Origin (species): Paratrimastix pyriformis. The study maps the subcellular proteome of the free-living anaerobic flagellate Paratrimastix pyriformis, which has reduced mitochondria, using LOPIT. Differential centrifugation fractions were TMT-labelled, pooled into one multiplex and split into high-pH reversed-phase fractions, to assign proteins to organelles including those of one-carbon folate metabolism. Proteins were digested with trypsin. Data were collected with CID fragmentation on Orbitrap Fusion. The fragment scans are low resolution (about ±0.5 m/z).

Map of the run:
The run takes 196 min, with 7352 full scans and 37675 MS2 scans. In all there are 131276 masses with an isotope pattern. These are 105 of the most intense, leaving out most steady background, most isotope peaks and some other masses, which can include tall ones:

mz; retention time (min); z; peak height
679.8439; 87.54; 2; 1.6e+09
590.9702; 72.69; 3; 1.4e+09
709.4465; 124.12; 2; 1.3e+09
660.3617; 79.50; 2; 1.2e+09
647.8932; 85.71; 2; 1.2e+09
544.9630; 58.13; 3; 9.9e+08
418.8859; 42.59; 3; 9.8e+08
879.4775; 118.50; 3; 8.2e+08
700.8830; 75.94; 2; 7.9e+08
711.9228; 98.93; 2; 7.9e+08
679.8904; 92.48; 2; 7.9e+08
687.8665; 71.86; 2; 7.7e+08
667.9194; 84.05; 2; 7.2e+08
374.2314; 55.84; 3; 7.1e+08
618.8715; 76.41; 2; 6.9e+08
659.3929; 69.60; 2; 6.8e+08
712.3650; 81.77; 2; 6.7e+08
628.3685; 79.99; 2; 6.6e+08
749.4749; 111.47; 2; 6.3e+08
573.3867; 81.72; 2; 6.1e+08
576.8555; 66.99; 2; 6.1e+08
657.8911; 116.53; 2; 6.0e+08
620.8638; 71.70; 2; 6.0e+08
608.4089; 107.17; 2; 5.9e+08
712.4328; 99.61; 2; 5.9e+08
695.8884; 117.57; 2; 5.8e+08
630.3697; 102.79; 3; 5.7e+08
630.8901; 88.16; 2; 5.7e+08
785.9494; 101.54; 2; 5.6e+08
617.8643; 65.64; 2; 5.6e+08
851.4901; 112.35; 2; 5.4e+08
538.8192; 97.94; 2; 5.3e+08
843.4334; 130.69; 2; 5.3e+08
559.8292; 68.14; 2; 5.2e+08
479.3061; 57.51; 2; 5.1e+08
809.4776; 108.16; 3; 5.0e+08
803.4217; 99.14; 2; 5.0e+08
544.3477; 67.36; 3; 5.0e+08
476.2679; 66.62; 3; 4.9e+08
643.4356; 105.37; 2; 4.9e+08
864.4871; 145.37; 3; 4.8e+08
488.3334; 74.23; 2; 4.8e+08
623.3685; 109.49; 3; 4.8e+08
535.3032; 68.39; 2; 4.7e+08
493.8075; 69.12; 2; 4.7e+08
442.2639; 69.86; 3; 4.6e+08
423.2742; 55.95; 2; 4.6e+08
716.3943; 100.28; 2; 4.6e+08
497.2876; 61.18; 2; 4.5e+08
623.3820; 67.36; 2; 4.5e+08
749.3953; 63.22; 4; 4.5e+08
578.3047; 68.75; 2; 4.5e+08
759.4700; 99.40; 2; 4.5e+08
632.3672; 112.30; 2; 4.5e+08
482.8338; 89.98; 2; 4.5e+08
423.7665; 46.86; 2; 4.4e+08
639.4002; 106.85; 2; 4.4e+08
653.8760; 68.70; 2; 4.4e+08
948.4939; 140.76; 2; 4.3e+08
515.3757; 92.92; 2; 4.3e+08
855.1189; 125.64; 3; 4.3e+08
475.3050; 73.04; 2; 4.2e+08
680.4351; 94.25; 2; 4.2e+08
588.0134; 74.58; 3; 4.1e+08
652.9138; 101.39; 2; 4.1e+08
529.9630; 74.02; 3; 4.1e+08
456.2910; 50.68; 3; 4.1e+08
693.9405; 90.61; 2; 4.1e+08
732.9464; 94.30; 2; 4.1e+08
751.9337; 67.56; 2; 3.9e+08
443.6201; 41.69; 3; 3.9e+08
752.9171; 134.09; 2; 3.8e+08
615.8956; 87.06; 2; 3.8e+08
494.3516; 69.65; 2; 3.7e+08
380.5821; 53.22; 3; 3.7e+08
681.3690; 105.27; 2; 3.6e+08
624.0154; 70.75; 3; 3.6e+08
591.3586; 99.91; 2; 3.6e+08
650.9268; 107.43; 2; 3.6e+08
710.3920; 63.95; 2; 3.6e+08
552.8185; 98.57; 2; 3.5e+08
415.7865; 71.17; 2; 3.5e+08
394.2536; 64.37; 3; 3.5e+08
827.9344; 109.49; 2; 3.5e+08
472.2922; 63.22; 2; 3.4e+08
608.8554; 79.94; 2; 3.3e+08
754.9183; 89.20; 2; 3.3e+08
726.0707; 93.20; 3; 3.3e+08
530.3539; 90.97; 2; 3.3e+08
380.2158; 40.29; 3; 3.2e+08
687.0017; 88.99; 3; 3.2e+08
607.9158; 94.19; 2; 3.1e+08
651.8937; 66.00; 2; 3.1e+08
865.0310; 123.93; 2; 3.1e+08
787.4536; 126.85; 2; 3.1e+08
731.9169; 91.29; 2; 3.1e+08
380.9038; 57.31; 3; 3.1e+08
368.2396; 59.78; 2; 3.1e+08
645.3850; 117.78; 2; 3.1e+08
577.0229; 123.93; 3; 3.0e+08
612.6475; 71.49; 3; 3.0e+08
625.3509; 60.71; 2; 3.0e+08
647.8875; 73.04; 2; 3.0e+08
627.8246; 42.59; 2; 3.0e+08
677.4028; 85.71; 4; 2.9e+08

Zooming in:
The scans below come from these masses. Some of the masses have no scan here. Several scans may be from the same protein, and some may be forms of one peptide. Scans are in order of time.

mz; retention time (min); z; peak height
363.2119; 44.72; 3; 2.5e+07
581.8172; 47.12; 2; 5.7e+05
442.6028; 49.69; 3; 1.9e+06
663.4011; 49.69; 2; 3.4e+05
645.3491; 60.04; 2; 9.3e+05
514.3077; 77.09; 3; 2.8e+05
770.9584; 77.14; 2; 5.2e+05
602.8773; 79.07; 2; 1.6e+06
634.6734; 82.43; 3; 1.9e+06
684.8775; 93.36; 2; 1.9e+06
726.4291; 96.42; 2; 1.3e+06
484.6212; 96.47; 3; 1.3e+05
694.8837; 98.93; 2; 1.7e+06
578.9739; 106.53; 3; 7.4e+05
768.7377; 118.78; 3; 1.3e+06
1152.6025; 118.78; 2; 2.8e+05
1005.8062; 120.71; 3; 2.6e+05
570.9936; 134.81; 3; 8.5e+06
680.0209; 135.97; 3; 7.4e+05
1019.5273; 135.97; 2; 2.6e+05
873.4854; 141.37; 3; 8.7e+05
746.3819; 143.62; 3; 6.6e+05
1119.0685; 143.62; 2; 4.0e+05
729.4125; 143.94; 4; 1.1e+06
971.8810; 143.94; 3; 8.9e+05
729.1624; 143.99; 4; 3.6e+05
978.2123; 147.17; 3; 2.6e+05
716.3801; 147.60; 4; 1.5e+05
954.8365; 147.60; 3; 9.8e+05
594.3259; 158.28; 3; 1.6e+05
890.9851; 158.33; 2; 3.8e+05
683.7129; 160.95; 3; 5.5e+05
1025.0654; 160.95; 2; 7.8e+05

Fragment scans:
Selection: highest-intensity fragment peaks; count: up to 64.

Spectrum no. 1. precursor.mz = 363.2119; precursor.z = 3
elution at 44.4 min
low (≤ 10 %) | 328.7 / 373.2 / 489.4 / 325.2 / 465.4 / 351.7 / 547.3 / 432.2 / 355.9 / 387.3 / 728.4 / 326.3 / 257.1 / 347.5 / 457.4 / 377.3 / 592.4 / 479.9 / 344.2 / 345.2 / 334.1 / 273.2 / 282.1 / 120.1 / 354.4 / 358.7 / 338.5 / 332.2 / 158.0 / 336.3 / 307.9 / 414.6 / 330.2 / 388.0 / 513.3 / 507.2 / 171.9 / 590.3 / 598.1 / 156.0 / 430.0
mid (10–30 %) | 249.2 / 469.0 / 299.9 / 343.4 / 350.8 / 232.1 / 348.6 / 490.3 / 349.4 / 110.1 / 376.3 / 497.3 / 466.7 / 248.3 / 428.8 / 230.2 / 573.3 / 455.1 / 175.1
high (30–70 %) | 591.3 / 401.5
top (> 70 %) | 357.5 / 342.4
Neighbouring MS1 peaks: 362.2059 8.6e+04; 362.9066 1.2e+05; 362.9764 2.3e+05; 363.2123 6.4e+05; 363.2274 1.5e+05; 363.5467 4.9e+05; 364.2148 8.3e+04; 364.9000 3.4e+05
Peak identities:
  357.5 precursor-H2O+++
  591.3 b3+
  249.2 y4++ or y6+++
  299.9 y5++
  232.1 y2+
  490.3 b2+
  110.1 immonium H
  497.3 y4+
  428.8 b5++
  573.3 b3-H2O+
  175.1 y1+
  373.2 y6++
  457.4 b6++
  592.4 b3+ isotope
  120.1 immonium F
Best candidate: [TMT6plex]-LFTHQGR (prob. 99%)
Protein: Uncharacterized protein (PAPYR_4777, A0ABQ8UPI6)

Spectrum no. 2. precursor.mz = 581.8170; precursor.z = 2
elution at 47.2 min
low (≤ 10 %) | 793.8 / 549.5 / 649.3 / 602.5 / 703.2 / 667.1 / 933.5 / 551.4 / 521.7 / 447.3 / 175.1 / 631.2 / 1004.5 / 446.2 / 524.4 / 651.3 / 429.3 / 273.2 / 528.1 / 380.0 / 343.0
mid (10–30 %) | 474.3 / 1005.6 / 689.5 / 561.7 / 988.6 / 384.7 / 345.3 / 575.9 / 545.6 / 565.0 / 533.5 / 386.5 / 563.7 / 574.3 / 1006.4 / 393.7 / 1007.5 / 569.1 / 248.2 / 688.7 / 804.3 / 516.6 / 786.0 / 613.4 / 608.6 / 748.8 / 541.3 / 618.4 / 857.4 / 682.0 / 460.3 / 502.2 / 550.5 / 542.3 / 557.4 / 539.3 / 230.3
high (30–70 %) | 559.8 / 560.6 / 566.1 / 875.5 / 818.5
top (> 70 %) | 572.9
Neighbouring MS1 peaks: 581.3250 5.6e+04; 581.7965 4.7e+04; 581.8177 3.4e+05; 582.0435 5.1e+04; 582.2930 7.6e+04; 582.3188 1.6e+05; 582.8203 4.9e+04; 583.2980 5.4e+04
Peak identities:
  572.9 precursor-H2O++
  875.5 b7+
  818.5 y8+
  474.3 b2+
  689.5 y7+
  988.6 b8+
  345.3 b1+
  574.3 a4+
  804.3 b6+
  618.4 y6+
  460.3 y4+
  602.5 b4+
  175.1 y1+
  446.2 a2+
Best candidate: [TMT6plex]-DEAGTTALR (prob. 99%)
Protein: Clu domain-containing protein (PAPYR_4620, A0ABQ8UJD3)

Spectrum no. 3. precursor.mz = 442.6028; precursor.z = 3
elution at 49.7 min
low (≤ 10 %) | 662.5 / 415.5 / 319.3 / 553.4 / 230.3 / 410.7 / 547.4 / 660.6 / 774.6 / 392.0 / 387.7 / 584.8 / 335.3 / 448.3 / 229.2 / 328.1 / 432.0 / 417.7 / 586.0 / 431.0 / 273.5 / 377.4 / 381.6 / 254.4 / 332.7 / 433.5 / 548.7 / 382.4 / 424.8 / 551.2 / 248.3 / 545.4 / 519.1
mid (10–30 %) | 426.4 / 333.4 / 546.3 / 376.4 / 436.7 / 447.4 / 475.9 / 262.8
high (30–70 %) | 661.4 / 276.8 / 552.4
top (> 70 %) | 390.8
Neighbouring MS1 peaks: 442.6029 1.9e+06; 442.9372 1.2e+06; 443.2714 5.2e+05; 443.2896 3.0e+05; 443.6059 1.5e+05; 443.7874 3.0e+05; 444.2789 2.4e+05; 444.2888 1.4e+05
Peak identities:
  390.8 b5++
  661.4 y4+
  276.8 b3++
  552.4 b3+
  333.4 b4++
  546.3 y3+
  376.4 y1+
  436.7 precursor-H2O+++
  447.4 y2+
  475.9 b7++
  662.5 y4+ isotope
  553.4 b3+ isotope
  547.4 y3+ isotope
  774.6 y5+
  448.3 y2+ isotope
  377.4 y1+ isotope
Best candidate: [TMT6plex]-GQHLDVAK[TMT6plex] (prob. 99%)
Protein: Uncharacterized protein (PAPYR_2411, A0ABQ8UX57)

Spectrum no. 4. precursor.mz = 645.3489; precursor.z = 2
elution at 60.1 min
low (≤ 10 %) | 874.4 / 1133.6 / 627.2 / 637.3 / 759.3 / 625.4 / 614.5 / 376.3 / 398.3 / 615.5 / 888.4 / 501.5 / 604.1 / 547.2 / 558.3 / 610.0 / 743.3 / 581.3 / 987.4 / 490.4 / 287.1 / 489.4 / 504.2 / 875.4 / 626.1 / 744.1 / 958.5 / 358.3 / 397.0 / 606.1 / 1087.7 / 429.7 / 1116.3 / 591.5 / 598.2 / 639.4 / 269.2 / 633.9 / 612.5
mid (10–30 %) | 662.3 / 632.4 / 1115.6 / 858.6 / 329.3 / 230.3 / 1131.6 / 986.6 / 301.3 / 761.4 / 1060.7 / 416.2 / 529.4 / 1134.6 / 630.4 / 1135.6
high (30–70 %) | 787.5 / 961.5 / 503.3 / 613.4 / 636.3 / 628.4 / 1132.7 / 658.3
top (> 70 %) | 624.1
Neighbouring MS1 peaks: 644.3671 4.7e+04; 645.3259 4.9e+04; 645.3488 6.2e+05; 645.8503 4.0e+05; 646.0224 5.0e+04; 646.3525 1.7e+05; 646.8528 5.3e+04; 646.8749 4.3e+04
Peak identities:
  787.5 b5+
  961.5 y8+
  503.3 y4+
  636.3 precursor-H2O++
  658.3 b4+
  632.4 y5+
  1115.6 b8+
  858.6 b6+
  329.3 b1+
  986.6 b7+
  301.3 a1+
  761.4 y6+
  416.2 b2+
  529.4 b3+
  630.4 a4+
  874.4 y7+
  398.3 b2-H2O+
  501.5 a3+
  743.3 y6-H2O+
  987.4 b7+ isotope
  287.1 y2-NH3+
  504.2 y4+ isotope
  875.4 y7+ isotope
Best candidate: [TMT6plex]-VSIEEAQER (prob. 99%)
Protein: Kinesin protein (PAPYR_3017, A0ABQ8USS8)

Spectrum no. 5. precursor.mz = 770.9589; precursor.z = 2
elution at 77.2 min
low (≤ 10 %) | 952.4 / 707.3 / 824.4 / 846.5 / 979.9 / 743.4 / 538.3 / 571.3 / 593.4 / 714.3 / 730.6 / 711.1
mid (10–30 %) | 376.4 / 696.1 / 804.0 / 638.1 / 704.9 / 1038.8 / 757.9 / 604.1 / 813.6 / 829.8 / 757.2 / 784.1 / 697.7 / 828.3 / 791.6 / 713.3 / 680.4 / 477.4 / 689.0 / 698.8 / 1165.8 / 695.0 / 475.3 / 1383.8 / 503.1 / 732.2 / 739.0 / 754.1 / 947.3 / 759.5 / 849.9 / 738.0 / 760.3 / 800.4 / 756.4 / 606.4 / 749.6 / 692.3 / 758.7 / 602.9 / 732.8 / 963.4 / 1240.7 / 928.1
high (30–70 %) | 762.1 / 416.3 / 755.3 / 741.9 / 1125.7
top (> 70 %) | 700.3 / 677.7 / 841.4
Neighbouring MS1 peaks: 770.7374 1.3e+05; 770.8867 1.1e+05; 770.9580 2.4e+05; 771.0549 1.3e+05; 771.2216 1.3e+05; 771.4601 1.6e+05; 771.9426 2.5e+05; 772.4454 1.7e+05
Peak identities:
  700.3 y4+
  841.4 b6+
  762.1 precursor-H2O++
  416.3 b2+
  1125.7 y8+
  376.4 y1+
  1038.8 y7+
  828.3 y5+
  713.3 b5+
  1165.8 b9+
  475.3 y2+ or a3+
  503.1 b3+
  1240.7 y9+
  824.4 b6-NH3+
  714.3 b5+ isotope
Best candidate: [TMT6plex]-ADSPLQPQVK[TMT6plex] (prob. 99%)
Protein: Clu domain-containing protein (PAPYR_4620, A0ABQ8UJD3)

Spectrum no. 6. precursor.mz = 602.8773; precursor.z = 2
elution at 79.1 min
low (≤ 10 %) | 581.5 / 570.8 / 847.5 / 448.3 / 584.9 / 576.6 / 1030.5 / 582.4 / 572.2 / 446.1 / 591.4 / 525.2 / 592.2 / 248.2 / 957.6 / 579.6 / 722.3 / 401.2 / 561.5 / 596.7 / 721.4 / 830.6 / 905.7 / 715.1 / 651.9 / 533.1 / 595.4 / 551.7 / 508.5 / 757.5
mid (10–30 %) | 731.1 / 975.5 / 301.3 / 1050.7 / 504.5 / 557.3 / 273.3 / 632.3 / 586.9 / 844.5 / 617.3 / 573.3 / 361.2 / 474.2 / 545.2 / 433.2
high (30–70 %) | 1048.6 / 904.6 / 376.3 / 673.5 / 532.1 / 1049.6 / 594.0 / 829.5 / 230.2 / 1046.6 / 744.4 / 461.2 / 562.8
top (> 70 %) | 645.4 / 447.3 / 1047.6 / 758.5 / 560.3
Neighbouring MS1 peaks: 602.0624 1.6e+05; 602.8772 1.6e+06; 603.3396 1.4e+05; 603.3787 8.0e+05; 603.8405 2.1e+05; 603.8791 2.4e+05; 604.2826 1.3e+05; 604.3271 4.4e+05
Peak identities:
  645.4 b4+
  447.3 y2+
  758.5 b5+
  560.3 y3+
  904.6 y6+
  376.3 y1+
  673.5 y4+
  532.1 b3+
  594.0 precursor-H2O++
  829.5 b6+
  744.4 y5+
  461.2 b2+
  301.3 b1+
  273.3 a1+
  433.2 a2+
  448.3 y2+ isotope
  561.5 y3+ isotope
  830.6 b6+ isotope
  905.7 y6+ isotope
  533.1 b3+ isotope
Best candidate: [TMT6plex]-AC[Carbamidomethyl]ALIAK[TMT6plex] (prob. 99%)
Protein: Clu domain-containing protein (PAPYR_4620, A0ABQ8UJD3)

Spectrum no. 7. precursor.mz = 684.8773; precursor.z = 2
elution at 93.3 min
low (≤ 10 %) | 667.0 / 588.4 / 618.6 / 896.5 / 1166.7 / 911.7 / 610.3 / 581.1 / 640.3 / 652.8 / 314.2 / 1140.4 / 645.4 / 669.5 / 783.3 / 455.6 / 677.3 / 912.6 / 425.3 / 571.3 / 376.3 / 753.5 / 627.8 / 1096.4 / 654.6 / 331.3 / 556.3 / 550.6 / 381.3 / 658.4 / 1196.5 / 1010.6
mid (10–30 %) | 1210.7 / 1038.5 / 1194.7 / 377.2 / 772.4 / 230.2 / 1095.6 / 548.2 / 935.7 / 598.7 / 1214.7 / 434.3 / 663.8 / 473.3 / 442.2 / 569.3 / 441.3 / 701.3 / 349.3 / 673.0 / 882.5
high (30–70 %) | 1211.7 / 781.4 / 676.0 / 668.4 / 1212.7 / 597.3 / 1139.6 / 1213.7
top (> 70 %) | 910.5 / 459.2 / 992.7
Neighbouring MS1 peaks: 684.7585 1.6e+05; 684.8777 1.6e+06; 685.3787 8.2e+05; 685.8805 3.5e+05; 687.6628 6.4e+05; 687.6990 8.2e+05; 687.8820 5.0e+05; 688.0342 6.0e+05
Peak identities:
  910.5 b6+
  459.2 y4+
  992.7 y9+
  781.4 b5+
  676.0 precursor-H2O++
  668.4 b4+
  597.3 b3+
  1038.5 b7+
  1194.7 b9+
  377.2 b1+
  772.4 y7+
  1095.6 b8+
  935.7 y8+
  434.3 b2+
  442.2 y4-NH3+
  569.3 a3+
  441.3 y4-H2O+
  701.3 y6+
  349.3 a1+
  882.5 a6+
  588.4 y5+
  1166.7 a9+
  640.3 a4+
  314.2 y3-NH3+
  669.5 b4+ isotope
  571.3 y5-NH3+
  753.5 a5+
  1096.4 b8+ isotope
  331.3 y3+
  1010.6 a7+
Best candidate: [TMT6plex]-FGYALEQGVR (prob. 99%)
Protein: Clu domain-containing protein (PAPYR_4620, A0ABQ8UJD3)

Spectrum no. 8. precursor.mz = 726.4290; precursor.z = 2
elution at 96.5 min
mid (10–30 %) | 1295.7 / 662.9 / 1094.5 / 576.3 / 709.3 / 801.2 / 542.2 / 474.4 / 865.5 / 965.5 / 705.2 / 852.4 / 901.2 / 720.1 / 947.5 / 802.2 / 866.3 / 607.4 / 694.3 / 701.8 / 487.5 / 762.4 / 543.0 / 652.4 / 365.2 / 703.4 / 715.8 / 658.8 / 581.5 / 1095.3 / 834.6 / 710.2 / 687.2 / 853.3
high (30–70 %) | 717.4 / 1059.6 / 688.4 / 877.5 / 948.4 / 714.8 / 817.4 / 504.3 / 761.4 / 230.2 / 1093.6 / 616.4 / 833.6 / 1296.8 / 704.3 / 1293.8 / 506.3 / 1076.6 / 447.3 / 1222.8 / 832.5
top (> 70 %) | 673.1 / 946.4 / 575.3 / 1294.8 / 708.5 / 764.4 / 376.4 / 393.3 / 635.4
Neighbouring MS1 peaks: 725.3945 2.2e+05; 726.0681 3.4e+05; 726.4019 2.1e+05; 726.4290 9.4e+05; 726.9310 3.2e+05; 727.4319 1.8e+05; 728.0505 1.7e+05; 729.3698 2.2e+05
Peak identities:
  946.4 y6+
  575.3 y3+
  764.4 b4+
  376.4 y1+
  393.3 b1+
  635.4 b3+
  717.4 precursor-H2O++
  1059.6 y7+
  688.4 y4+
  877.5 b5+
  948.4 b6+
  817.4 y5+
  504.3 y2+
  506.3 b2+
  1076.6 b7+
  576.3 y3+ isotope
  947.5 y6+ isotope
  607.4 a3+
  365.2 a1+
Best candidate: [TMT6plex]-YIEELAQK[TMT6plex] (prob. 99%)
Protein: Clu domain-containing protein (PAPYR_4620, A0ABQ8UJD3)

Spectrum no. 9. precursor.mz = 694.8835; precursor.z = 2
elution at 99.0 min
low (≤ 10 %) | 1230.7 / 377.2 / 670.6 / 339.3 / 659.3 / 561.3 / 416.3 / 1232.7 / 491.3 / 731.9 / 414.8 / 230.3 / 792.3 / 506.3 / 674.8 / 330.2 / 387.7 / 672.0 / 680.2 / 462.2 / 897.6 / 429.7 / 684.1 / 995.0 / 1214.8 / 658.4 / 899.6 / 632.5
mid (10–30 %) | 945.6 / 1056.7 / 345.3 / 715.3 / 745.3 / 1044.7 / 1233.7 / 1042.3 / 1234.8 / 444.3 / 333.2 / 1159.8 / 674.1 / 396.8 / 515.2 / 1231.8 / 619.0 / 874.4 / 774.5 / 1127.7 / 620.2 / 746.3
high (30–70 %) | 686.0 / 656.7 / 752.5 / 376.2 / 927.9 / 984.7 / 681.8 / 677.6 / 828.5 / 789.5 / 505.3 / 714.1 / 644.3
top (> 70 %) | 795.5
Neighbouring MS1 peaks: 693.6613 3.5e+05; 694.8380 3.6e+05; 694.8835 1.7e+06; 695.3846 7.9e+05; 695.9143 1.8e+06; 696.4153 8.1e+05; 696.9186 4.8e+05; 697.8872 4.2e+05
Peak identities:
  686.0 precursor-H2O++
  828.5 b6+
  644.3 b4+
  945.6 y9+
  1056.7 b8+
  345.3 b1+
  745.3 y7+
  1044.7 y10+
  444.3 b2+
  333.2 y3+
  515.2 b3+
  874.4 y8+
  1127.7 b9+
  746.3 y7+ isotope
  561.3 y5+
  416.3 a2+
  462.2 y4+
  1214.8 b10+
  899.6 a7+
Best candidate: [TMT6plex]-DVAEALVEASR (prob. 99%)
Protein: Uncharacterized protein (PAPYR_2411, A0ABQ8UX57)

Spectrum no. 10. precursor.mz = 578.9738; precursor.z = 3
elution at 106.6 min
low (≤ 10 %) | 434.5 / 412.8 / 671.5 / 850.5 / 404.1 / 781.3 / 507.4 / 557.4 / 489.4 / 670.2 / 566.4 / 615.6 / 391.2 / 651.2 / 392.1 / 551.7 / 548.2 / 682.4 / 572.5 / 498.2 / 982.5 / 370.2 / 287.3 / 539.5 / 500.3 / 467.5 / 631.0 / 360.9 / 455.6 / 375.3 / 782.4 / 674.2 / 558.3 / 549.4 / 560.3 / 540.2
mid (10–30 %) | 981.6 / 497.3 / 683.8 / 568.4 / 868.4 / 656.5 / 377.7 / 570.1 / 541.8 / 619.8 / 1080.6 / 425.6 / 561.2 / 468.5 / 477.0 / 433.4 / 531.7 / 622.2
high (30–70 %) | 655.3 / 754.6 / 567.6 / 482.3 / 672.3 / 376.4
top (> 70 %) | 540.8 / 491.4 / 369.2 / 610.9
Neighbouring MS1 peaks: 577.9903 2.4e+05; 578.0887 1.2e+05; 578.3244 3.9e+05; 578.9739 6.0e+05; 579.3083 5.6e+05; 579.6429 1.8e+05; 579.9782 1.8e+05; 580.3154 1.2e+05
Peak identities:
  540.8 b8++
  491.4 b7++
  369.2 y3+
  610.9 b10-H2O++
  655.3 y6+
  754.6 y7+
  482.3 b7-H2O++
  981.6 b7+
  497.3 y4+
  683.8 b11++
  868.4 b6+
  656.5 y6+ isotope
  377.7 y7++
  619.8 b10++
  1080.6 b8+
  850.5 y8-NH3+ or b6-H2O+
  781.3 b13++
  498.2 y4+ isotope
  982.5 b7+ isotope
  370.2 y3+ isotope
Best candidate: [TMT6plex]-MSFGDTLVSAQPPR (prob. 99%)
Protein: Uncharacterized protein (PAPYR_4777, A0ABQ8UPI6)

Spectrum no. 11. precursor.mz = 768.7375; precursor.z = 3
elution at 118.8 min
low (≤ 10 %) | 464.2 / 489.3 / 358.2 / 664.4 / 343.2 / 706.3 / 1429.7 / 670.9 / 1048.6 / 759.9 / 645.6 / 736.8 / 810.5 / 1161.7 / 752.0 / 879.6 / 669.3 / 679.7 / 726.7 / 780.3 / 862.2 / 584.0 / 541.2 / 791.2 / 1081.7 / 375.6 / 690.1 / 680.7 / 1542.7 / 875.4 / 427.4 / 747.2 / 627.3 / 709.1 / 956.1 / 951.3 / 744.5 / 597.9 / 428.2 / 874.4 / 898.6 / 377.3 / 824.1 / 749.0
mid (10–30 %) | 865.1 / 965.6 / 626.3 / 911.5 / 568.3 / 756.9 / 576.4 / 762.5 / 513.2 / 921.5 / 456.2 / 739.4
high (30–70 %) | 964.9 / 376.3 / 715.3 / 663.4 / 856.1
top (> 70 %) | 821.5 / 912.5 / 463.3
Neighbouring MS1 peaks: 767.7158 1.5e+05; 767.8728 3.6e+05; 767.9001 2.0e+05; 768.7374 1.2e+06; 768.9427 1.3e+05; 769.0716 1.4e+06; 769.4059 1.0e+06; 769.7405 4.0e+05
Peak identities:
  821.5 b15++
  912.5 b17-H2O++
  463.3 y2+
  964.9 b18++
  376.3 y1+
  715.3 b13++
  663.4 y4+
  856.1 b16-H2O++
  865.1 b16++
  568.3 b4+
  576.4 y3+
  762.5 y5+
  921.5 b17++
  464.2 y2+ isotope
  358.2 b2+
  664.4 y4+ isotope
  706.3 b13-H2O++
  1429.7 b13+
  670.9 b12-H2O++
  669.3 b5+
  1542.7 b14+
  875.4 y6+
  427.4 a3+
  956.1 b18-H2O++
  744.5 y5-H2O+
  898.6 b8+
  377.3 y1+ isotope
Best candidate: [TMT6plex]-GAPLTGGDDDDDALVSLSK[TMT6plex] (prob. 99%)
Protein: Uncharacterized protein (PAPYR_2411, A0ABQ8UX57)

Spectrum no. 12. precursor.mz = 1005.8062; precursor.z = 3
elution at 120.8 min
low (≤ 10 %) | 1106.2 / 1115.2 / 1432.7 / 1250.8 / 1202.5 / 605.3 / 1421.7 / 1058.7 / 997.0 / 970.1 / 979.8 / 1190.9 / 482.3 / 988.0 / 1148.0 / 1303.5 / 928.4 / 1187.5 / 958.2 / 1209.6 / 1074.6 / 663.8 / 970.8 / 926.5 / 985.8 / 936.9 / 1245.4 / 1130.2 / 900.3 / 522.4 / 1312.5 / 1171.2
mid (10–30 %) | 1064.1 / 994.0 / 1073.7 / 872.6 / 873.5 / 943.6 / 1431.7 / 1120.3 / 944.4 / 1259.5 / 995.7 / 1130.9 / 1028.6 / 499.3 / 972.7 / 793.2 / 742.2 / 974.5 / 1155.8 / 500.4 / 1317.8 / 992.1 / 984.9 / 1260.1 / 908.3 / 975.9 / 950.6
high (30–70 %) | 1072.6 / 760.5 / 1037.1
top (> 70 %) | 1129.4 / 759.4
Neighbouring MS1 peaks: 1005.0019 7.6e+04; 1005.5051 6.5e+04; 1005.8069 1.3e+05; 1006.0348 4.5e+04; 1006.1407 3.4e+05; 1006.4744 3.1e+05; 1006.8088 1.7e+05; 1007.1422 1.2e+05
Peak identities:
  1129.4 b16++
  759.4 y6+
  1072.6 y9+
  760.5 y6+ isotope
  1037.1 b14++
  1073.7 y9+ isotope
  872.6 y7+
  943.6 y8+
  1431.7 b9+
  1259.5 b18++
  995.7 b6+
  499.3 y4+
  972.7 b13++
  793.2 y13++
  908.3 b5+
  1432.7 b9+ isotope
  605.3 y10++
  482.3 y4-NH3+
  1209.6 y10+
  926.5 y8-NH3+
  522.4 b2+
Best candidate: [TMT6plex]-YELC[Carbamidomethyl]LSC[Carbamidomethyl]FETC[Carbamidomethyl]NHEALPYPVQR (prob. 99%)
Protein: Clu domain-containing protein (PAPYR_4620, A0ABQ8UJD3)

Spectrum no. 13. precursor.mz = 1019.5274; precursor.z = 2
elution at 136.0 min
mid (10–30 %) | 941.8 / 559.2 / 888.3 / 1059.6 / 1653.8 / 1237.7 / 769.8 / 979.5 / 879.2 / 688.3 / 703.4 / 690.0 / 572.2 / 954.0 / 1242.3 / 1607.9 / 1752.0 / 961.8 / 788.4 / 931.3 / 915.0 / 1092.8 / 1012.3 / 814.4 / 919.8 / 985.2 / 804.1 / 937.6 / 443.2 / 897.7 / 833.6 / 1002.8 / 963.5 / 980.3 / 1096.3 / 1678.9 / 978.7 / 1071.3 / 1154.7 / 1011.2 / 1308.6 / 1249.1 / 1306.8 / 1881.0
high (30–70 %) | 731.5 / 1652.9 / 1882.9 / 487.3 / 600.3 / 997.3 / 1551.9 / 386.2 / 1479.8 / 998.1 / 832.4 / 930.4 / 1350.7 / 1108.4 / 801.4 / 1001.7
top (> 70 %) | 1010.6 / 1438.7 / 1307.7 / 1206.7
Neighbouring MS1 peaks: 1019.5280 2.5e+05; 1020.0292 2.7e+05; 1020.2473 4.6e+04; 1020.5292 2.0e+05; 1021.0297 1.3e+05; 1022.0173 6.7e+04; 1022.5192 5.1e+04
Peak identities:
  1010.6 precursor-H2O++
  1438.7 y13+
  1307.7 y12+
  1206.7 y11+
  731.5 b5+
  1652.9 y15+
  487.3 b3+
  600.3 b4+
  1551.9 y14+
  386.2 b2+
  1479.8 b11+
  832.4 b6+
  930.4 y9+
  1350.7 b10+
  1108.4 b8+
  801.4 y8+
  559.2 y6+
  1059.6 y10+
  1653.8 y15+ isotope
  1237.7 b9+
  979.5 b7+
  688.3 y7+
  703.4 a5+
  1607.9 b12+
  1752.0 y16+
  931.3 y9+ isotope
  814.4 b6-H2O+
  1678.9 b13+
  1308.6 y12+ isotope
Best candidate: [TMT6plex]-GVTLMTFEELEQAGAGR (prob. 99%)
Protein: Long chain acyl-CoA synthetase 7 (PAPYR_3713, A0ABQ8ULD1)

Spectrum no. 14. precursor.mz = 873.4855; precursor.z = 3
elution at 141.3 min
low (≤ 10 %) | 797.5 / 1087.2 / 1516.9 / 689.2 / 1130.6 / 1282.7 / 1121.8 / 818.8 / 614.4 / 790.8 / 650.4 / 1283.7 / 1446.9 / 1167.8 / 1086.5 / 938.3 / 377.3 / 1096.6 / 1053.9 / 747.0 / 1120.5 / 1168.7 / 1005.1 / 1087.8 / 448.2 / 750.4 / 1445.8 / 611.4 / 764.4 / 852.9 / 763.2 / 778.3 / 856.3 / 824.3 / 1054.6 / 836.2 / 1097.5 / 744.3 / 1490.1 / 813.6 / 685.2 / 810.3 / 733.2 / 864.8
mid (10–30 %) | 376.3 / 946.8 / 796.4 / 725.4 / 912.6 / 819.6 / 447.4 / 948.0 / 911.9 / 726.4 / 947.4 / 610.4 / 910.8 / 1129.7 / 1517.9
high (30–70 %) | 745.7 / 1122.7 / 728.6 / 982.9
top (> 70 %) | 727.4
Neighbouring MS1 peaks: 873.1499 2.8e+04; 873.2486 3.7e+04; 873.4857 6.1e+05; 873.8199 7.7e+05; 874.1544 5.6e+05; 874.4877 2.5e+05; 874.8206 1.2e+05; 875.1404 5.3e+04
Peak identities:
  727.4 b5+
  745.7 b12++
  728.6 b5+ isotope
  376.3 y1+
  946.8 y14++
  796.4 y5+
  725.4 y4+
  447.4 y2+
  911.9 b14++
  726.4 y4+ isotope
  947.4 b15++
  610.4 y3+
  1129.7 y7+
  797.5 y5+ isotope
  689.2 b11++
  1130.6 y7+ isotope
  614.4 b4+
  1086.5 b17++
  377.3 y1+ isotope
  1005.1 b16++
  448.2 y2+ isotope
  611.4 y3+ isotope
Best candidate: [TMT6plex]-AIEALPPAQQQLFWADYAK[TMT6plex] (prob. 99%)
Protein: Long chain acyl-CoA synthetase 7 (PAPYR_3713, A0ABQ8ULD1)

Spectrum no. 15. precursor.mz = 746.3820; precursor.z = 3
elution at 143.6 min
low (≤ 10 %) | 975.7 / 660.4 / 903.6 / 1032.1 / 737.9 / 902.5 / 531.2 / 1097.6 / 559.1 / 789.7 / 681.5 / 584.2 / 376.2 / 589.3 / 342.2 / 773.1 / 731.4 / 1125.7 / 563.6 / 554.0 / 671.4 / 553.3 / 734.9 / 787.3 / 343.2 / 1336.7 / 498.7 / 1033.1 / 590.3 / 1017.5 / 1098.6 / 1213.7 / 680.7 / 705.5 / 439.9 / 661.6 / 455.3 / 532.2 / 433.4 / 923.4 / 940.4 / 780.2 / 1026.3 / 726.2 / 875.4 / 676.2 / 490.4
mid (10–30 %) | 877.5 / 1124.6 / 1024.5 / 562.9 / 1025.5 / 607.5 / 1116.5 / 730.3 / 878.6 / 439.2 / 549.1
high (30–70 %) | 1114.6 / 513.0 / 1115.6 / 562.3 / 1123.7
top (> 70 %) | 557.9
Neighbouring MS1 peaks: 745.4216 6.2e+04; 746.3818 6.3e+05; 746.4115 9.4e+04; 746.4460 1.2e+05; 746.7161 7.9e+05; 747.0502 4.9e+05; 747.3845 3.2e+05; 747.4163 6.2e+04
Peak identities:
  557.9 y9++
  1114.6 y9+
  513.0 b7++
  1115.6 y9+ isotope
  562.3 b8++
  1123.7 b8+
  877.5 b6+
  1124.6 b8+ isotope
  1024.5 b7+
  1025.5 b7+ isotope
  607.5 y10++
  730.3 b5+
  878.6 b6+ isotope
  439.2 b6++
  549.1 y9-H2O++ or y9-NH3++
  975.7 b15++
  660.4 y5+
  1032.1 b16++
  902.5 y7+
  731.4 b5+ isotope
  553.3 b8-H2O++
  1017.5 y8+
  1213.7 y10+
Best candidate: [TMT6plex]-LSNGEFFVPDELENELR (prob. 99%)
Protein: Long chain acyl-CoA synthetase 7 (PAPYR_3713, A0ABQ8ULD1)

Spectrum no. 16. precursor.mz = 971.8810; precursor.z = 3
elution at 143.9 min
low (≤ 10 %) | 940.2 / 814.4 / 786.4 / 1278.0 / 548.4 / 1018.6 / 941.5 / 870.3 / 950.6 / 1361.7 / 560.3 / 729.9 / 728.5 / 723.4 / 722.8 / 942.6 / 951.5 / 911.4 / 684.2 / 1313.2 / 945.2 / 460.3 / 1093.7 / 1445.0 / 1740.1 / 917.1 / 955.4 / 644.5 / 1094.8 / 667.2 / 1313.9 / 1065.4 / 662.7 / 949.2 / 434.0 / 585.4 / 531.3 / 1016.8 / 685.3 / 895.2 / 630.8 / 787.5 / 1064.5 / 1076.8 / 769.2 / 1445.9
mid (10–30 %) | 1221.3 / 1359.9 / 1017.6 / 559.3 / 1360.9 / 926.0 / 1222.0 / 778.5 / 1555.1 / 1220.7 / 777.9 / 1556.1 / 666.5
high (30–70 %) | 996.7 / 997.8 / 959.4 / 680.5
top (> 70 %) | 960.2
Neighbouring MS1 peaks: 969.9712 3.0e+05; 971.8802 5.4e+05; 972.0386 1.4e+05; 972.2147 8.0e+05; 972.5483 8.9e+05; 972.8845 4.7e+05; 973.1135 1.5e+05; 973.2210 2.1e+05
Peak identities:
  996.7 b8+
  959.4 y19++
  680.5 y13++
  1359.9 y13+
  1017.6 y9+
  1360.9 y13+ isotope
  1555.1 b14+
  777.9 b14++
  1556.1 b14+ isotope
  940.2 b18-H2O++
  814.4 y16++
  786.4 b6+
  1018.6 y9+ isotope
  950.6 y19-H2O++
  729.9 y14++
  728.5 b13++
  1093.7 b9+
  949.2 b18++
  787.5 b6+ isotope
  1064.5 y21++
  769.2 b14-H2O++
Best candidate: [TMT6plex]-LVAATTPLPPPPAVPGSTPEPTLAFSR (prob. 90%)
Protein: Uncharacterized protein (PAPYR_4777, A0ABQ8UPI6)

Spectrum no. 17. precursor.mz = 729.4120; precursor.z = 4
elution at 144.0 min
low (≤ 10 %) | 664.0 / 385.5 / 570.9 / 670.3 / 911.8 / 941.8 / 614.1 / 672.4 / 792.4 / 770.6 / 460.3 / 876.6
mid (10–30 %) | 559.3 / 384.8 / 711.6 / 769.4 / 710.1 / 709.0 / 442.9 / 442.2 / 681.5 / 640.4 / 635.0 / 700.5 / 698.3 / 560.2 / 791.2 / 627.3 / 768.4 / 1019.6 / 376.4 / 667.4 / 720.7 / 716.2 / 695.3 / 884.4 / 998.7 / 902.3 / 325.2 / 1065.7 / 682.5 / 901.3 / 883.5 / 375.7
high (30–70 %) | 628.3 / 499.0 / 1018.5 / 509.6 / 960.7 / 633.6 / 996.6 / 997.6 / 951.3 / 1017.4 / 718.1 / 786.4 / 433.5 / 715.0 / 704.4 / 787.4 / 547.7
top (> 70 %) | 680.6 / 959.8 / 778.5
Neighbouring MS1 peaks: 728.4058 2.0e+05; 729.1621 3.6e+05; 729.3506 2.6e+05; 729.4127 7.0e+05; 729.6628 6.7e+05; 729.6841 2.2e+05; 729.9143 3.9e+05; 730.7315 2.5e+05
Peak identities:
  680.6 y13++
  959.8 y19++
  996.6 b8+
  1017.4 y9+
  786.4 b6+
  442.2 b2+
  768.4 b6-H2O+
  667.4 b5-H2O+
  1065.7 a9+
  883.5 b7+
Best candidate: [TMT6plex]-LVAATTPLPPPPAVPGSTPEPTLAFSR with an M+1 precursor (prob. 90%)
Protein: Uncharacterized protein (PAPYR_4777, A0ABQ8UPI6)

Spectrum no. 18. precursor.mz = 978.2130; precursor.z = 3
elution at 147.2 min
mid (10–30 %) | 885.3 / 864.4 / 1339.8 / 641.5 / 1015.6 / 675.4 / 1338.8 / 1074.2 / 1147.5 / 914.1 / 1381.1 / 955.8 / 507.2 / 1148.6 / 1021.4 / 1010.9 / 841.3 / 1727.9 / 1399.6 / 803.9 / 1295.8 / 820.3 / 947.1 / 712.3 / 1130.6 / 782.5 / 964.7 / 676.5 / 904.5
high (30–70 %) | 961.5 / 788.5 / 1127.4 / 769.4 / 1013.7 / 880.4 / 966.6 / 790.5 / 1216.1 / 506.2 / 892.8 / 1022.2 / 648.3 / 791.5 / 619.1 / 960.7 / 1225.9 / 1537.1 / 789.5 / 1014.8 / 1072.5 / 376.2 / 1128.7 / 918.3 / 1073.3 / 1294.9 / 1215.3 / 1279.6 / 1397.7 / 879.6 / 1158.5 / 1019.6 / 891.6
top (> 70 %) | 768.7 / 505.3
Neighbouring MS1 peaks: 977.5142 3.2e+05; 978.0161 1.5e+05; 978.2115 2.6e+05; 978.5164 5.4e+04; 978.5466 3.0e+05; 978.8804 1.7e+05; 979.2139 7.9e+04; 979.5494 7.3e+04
Peak identities:
  768.7 b12++
  505.3 y2+
  788.5 b5+
  1013.7 b7+
  790.5 y5+
  960.7 y15++
  789.5 b5+ isotope
  1014.8 b7+ isotope
  376.2 y1+
  1294.9 b10+
  1279.6 b21++
  1397.7 y10+
  1158.5 b19++
  1019.6 y7+
  891.6 y6+
  641.5 b4+
  675.4 y4+
  1021.4 b16++
  820.3 y12++
  712.3 b11++
  1130.6 y8-NH3+
Best candidate: [TMT6plex]-LQGLFPQPIAQISYQQTDGIEK[TMT6plex] (prob. 99%)
Protein: Ser/Thr protein phosphatase family protein (PAPYR_10601, A0ABQ8U876)

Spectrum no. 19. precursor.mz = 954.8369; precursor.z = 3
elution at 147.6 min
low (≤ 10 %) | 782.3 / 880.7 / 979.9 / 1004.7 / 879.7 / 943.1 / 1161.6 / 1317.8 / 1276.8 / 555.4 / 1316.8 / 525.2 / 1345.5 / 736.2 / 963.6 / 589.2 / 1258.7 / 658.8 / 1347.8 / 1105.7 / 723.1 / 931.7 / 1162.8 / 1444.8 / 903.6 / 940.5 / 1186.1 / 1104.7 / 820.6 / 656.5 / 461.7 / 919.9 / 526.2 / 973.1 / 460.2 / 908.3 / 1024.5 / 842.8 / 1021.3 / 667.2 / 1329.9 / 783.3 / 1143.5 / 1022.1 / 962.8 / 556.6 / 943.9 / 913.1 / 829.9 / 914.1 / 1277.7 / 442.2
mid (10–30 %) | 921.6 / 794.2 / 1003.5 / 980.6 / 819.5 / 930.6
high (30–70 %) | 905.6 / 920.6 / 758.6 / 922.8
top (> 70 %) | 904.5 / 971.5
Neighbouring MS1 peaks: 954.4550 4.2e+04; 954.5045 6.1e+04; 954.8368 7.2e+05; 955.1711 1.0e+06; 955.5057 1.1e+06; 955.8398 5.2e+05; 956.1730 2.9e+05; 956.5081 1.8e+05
Peak identities:
  904.5 y8+
  971.5 b17-H2O++ or y19++
  905.6 y8+ isotope
  920.6 b6+
  758.6 b12++
  921.6 b6+ isotope
  794.2 b13++
  1003.5 y9+
  819.5 b5+
  930.6 b16++
  1004.7 y9+ isotope
  1161.6 y11+
  1276.8 y12+
  555.4 b3+
  1316.8 b10+
  589.2 y5+
  1444.8 b11+
  1104.7 y10+
  820.6 b5+ isotope
  656.5 b4+
  460.2 y4+
  1277.7 y12+ isotope
Best candidate: [TMT6plex]-VLITYTPPAMQAADGTVPAFEADVR (prob. 99%)
Protein: Long chain acyl-CoA synthetase 7 (PAPYR_3713, A0ABQ8ULD1)

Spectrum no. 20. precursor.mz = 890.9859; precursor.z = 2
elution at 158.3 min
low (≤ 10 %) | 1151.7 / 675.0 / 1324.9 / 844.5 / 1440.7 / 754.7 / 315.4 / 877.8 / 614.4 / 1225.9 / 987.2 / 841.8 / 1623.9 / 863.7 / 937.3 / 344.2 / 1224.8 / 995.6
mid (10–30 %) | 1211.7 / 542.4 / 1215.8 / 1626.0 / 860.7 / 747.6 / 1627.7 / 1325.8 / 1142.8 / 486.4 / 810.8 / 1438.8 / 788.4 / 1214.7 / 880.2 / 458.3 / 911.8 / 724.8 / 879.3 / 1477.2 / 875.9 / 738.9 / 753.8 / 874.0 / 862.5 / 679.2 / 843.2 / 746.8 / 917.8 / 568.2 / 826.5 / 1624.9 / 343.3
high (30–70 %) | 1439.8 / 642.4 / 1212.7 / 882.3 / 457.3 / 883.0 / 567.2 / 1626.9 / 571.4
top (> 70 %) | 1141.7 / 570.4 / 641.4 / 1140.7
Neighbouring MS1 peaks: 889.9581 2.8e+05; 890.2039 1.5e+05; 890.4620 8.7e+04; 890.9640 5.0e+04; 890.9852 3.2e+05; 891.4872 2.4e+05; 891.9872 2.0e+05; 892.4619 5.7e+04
Peak identities:
  570.4 b3+
  641.4 b4+
  1140.7 y9+
  882.3 precursor-H2O++
  457.3 b2+
  567.2 y4+
  571.4 b3+ isotope
  1211.7 y10+
  542.4 a3+
  1438.8 y12+
  1214.7 b9+
  458.3 b2+ isotope
  568.2 y4+ isotope
  343.3 b1+
  1324.9 y11+
  315.4 a1+
Best candidate: [TMT6plex]-LNLAPSIFENFMR (prob. 99%)
Protein: Long chain acyl-CoA synthetase 7 (PAPYR_3713, A0ABQ8ULD1)

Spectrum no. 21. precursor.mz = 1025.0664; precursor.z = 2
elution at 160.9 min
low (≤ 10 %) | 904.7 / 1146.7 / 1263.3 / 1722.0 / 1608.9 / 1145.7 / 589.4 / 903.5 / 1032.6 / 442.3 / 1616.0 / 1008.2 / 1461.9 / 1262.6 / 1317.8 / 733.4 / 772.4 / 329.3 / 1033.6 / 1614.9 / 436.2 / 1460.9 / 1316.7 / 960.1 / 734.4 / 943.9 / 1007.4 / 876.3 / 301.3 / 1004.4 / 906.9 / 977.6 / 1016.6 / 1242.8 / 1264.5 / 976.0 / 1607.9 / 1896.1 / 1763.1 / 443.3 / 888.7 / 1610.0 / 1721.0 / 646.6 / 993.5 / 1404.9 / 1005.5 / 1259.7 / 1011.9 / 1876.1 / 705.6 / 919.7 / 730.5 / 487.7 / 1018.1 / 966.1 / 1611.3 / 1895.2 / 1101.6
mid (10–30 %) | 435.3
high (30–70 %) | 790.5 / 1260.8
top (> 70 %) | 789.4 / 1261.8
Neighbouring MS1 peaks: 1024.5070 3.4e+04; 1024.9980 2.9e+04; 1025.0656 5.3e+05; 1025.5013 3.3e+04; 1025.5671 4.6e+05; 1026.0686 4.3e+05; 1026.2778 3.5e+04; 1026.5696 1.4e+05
Peak identities:
  789.4 y7+
  1260.8 b10+
  435.3 y3+
  904.7 y8+
  1146.7 y10+
  1145.7 b9+
  589.4 b3+
  903.5 b7+
  1032.6 b8+
  442.3 b2+
  733.4 b5+
  329.3 b1+
  1033.6 b8+ isotope
  1614.9 b14+
  436.2 y3+ isotope
  1460.9 y14+
  1316.7 y12+
  734.4 b5+ isotope
  301.3 a1+
  443.3 b2+ isotope
Best candidate: [TMT6plex]-VLFGSGLEIDPAADFIR (prob. 99%)
Protein: Uncharacterized protein (PAPYR_4777, A0ABQ8UPI6)

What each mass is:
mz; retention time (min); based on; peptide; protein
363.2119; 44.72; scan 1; [TMT6plex]-LFTHQGR; Uncharacterized protein (A0ABQ8UPI6)
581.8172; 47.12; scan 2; [TMT6plex]-DEAGTTALR; Clu domain-containing protein (A0ABQ8UJD3)
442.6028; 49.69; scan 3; [TMT6plex]-GQHLDVAK[TMT6plex]; Uncharacterized protein (A0ABQ8UX57)
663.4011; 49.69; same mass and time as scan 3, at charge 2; [TMT6plex]-GQHLDVAK[TMT6plex]; Uncharacterized protein (A0ABQ8UX57)
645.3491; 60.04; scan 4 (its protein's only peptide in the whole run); [TMT6plex]-VSIEEAQER; Kinesin protein (A0ABQ8USS8) (rests on one peptide)
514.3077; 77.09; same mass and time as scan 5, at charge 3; [TMT6plex]-ADSPLQPQVK[TMT6plex]; Clu domain-containing protein (A0ABQ8UJD3)
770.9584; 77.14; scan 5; [TMT6plex]-ADSPLQPQVK[TMT6plex]; Clu domain-containing protein (A0ABQ8UJD3)
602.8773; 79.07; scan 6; [TMT6plex]-AC[Carbamidomethyl]ALIAK[TMT6plex]; Clu domain-containing protein (A0ABQ8UJD3)
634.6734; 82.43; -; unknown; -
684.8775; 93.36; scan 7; [TMT6plex]-FGYALEQGVR; Clu domain-containing protein (A0ABQ8UJD3)
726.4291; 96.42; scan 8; [TMT6plex]-YIEELAQK[TMT6plex]; Clu domain-containing protein (A0ABQ8UJD3)
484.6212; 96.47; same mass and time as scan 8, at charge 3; [TMT6plex]-YIEELAQK[TMT6plex]; Clu domain-containing protein (A0ABQ8UJD3)
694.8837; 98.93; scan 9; [TMT6plex]-DVAEALVEASR; Uncharacterized protein (A0ABQ8UX57)
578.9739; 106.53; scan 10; [TMT6plex]-MSFGDTLVSAQPPR; Uncharacterized protein (A0ABQ8UPI6)
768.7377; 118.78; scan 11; [TMT6plex]-GAPLTGGDDDDDALVSLSK[TMT6plex]; Uncharacterized protein (A0ABQ8UX57)
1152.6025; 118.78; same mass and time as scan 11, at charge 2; [TMT6plex]-GAPLTGGDDDDDALVSLSK[TMT6plex]; Uncharacterized protein (A0ABQ8UX57)
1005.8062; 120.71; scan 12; [TMT6plex]-YELC[Carbamidomethyl]LSC[Carbamidomethyl]FETC[Carbamidomethyl]NHEALPYPVQR; Clu domain-containing protein (A0ABQ8UJD3)
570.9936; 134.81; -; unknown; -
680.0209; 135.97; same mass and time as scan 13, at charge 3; [TMT6plex]-GVTLMTFEELEQAGAGR; Long chain acyl-CoA synthetase 7 (A0ABQ8ULD1)
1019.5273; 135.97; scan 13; [TMT6plex]-GVTLMTFEELEQAGAGR; Long chain acyl-CoA synthetase 7 (A0ABQ8ULD1)
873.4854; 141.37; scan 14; [TMT6plex]-AIEALPPAQQQLFWADYAK[TMT6plex]; Long chain acyl-CoA synthetase 7 (A0ABQ8ULD1)
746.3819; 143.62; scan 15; [TMT6plex]-LSNGEFFVPDELENELR; Long chain acyl-CoA synthetase 7 (A0ABQ8ULD1)
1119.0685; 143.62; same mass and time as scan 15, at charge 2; [TMT6plex]-LSNGEFFVPDELENELR; Long chain acyl-CoA synthetase 7 (A0ABQ8ULD1)
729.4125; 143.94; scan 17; [TMT6plex]-LVAATTPLPPPPAVPGSTPEPTLAFSR with an M+1 precursor; Uncharacterized protein (A0ABQ8UPI6)
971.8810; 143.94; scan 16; [TMT6plex]-LVAATTPLPPPPAVPGSTPEPTLAFSR; Uncharacterized protein (A0ABQ8UPI6)
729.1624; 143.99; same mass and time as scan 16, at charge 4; [TMT6plex]-LVAATTPLPPPPAVPGSTPEPTLAFSR; Uncharacterized protein (A0ABQ8UPI6)
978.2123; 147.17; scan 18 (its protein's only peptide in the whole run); [TMT6plex]-LQGLFPQPIAQISYQQTDGIEK[TMT6plex]; Ser/Thr protein phosphatase family protein (A0ABQ8U876) (rests on one peptide)
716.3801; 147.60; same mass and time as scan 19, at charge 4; [TMT6plex]-VLITYTPPAMQAADGTVPAFEADVR; Long chain acyl-CoA synthetase 7 (A0ABQ8ULD1)
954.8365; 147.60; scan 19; [TMT6plex]-VLITYTPPAMQAADGTVPAFEADVR; Long chain acyl-CoA synthetase 7 (A0ABQ8ULD1)
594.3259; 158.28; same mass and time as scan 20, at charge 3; [TMT6plex]-LNLAPSIFENFMR; Long chain acyl-CoA synthetase 7 (A0ABQ8ULD1)
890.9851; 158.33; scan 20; [TMT6plex]-LNLAPSIFENFMR; Long chain acyl-CoA synthetase 7 (A0ABQ8ULD1)
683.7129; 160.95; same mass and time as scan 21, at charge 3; [TMT6plex]-VLFGSGLEIDPAADFIR; Uncharacterized protein (A0ABQ8UPI6)
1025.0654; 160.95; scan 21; [TMT6plex]-VLFGSGLEIDPAADFIR; Uncharacterized protein (A0ABQ8UPI6)

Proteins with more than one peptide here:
- Scans 1, 10, 16, 17 and 21: 4 peptides of Uncharacterized protein (PAPYR_4777, A0ABQ8UPI6). These scans cover residues 226-232, 368-384, 424-437 and 727-753 of its 916 residues.
- Scans 2, 5, 6, 7, 8 and 12: 6 peptides of Clu domain-containing protein (PAPYR_4620, A0ABQ8UJD3). These scans cover residues 304-313, 1338-1344, 1527-1548, 1591-1599, 1717-1724 and 1726-1735 of its 1784 residues.
- Scans 3, 9 and 11: 3 peptides of Uncharacterized protein (PAPYR_2411, A0ABQ8UX57). These scans cover residues 31-49, 275-285 and 327-334 of its 417 residues.
- Scans 13, 14, 15, 19 and 20: 5 peptides of Long chain acyl-CoA synthetase 7 (PAPYR_3713, A0ABQ8ULD1). These scans cover residues 150-174, 181-197, 322-340, 510-526 and 741-753 of its 1069 residues.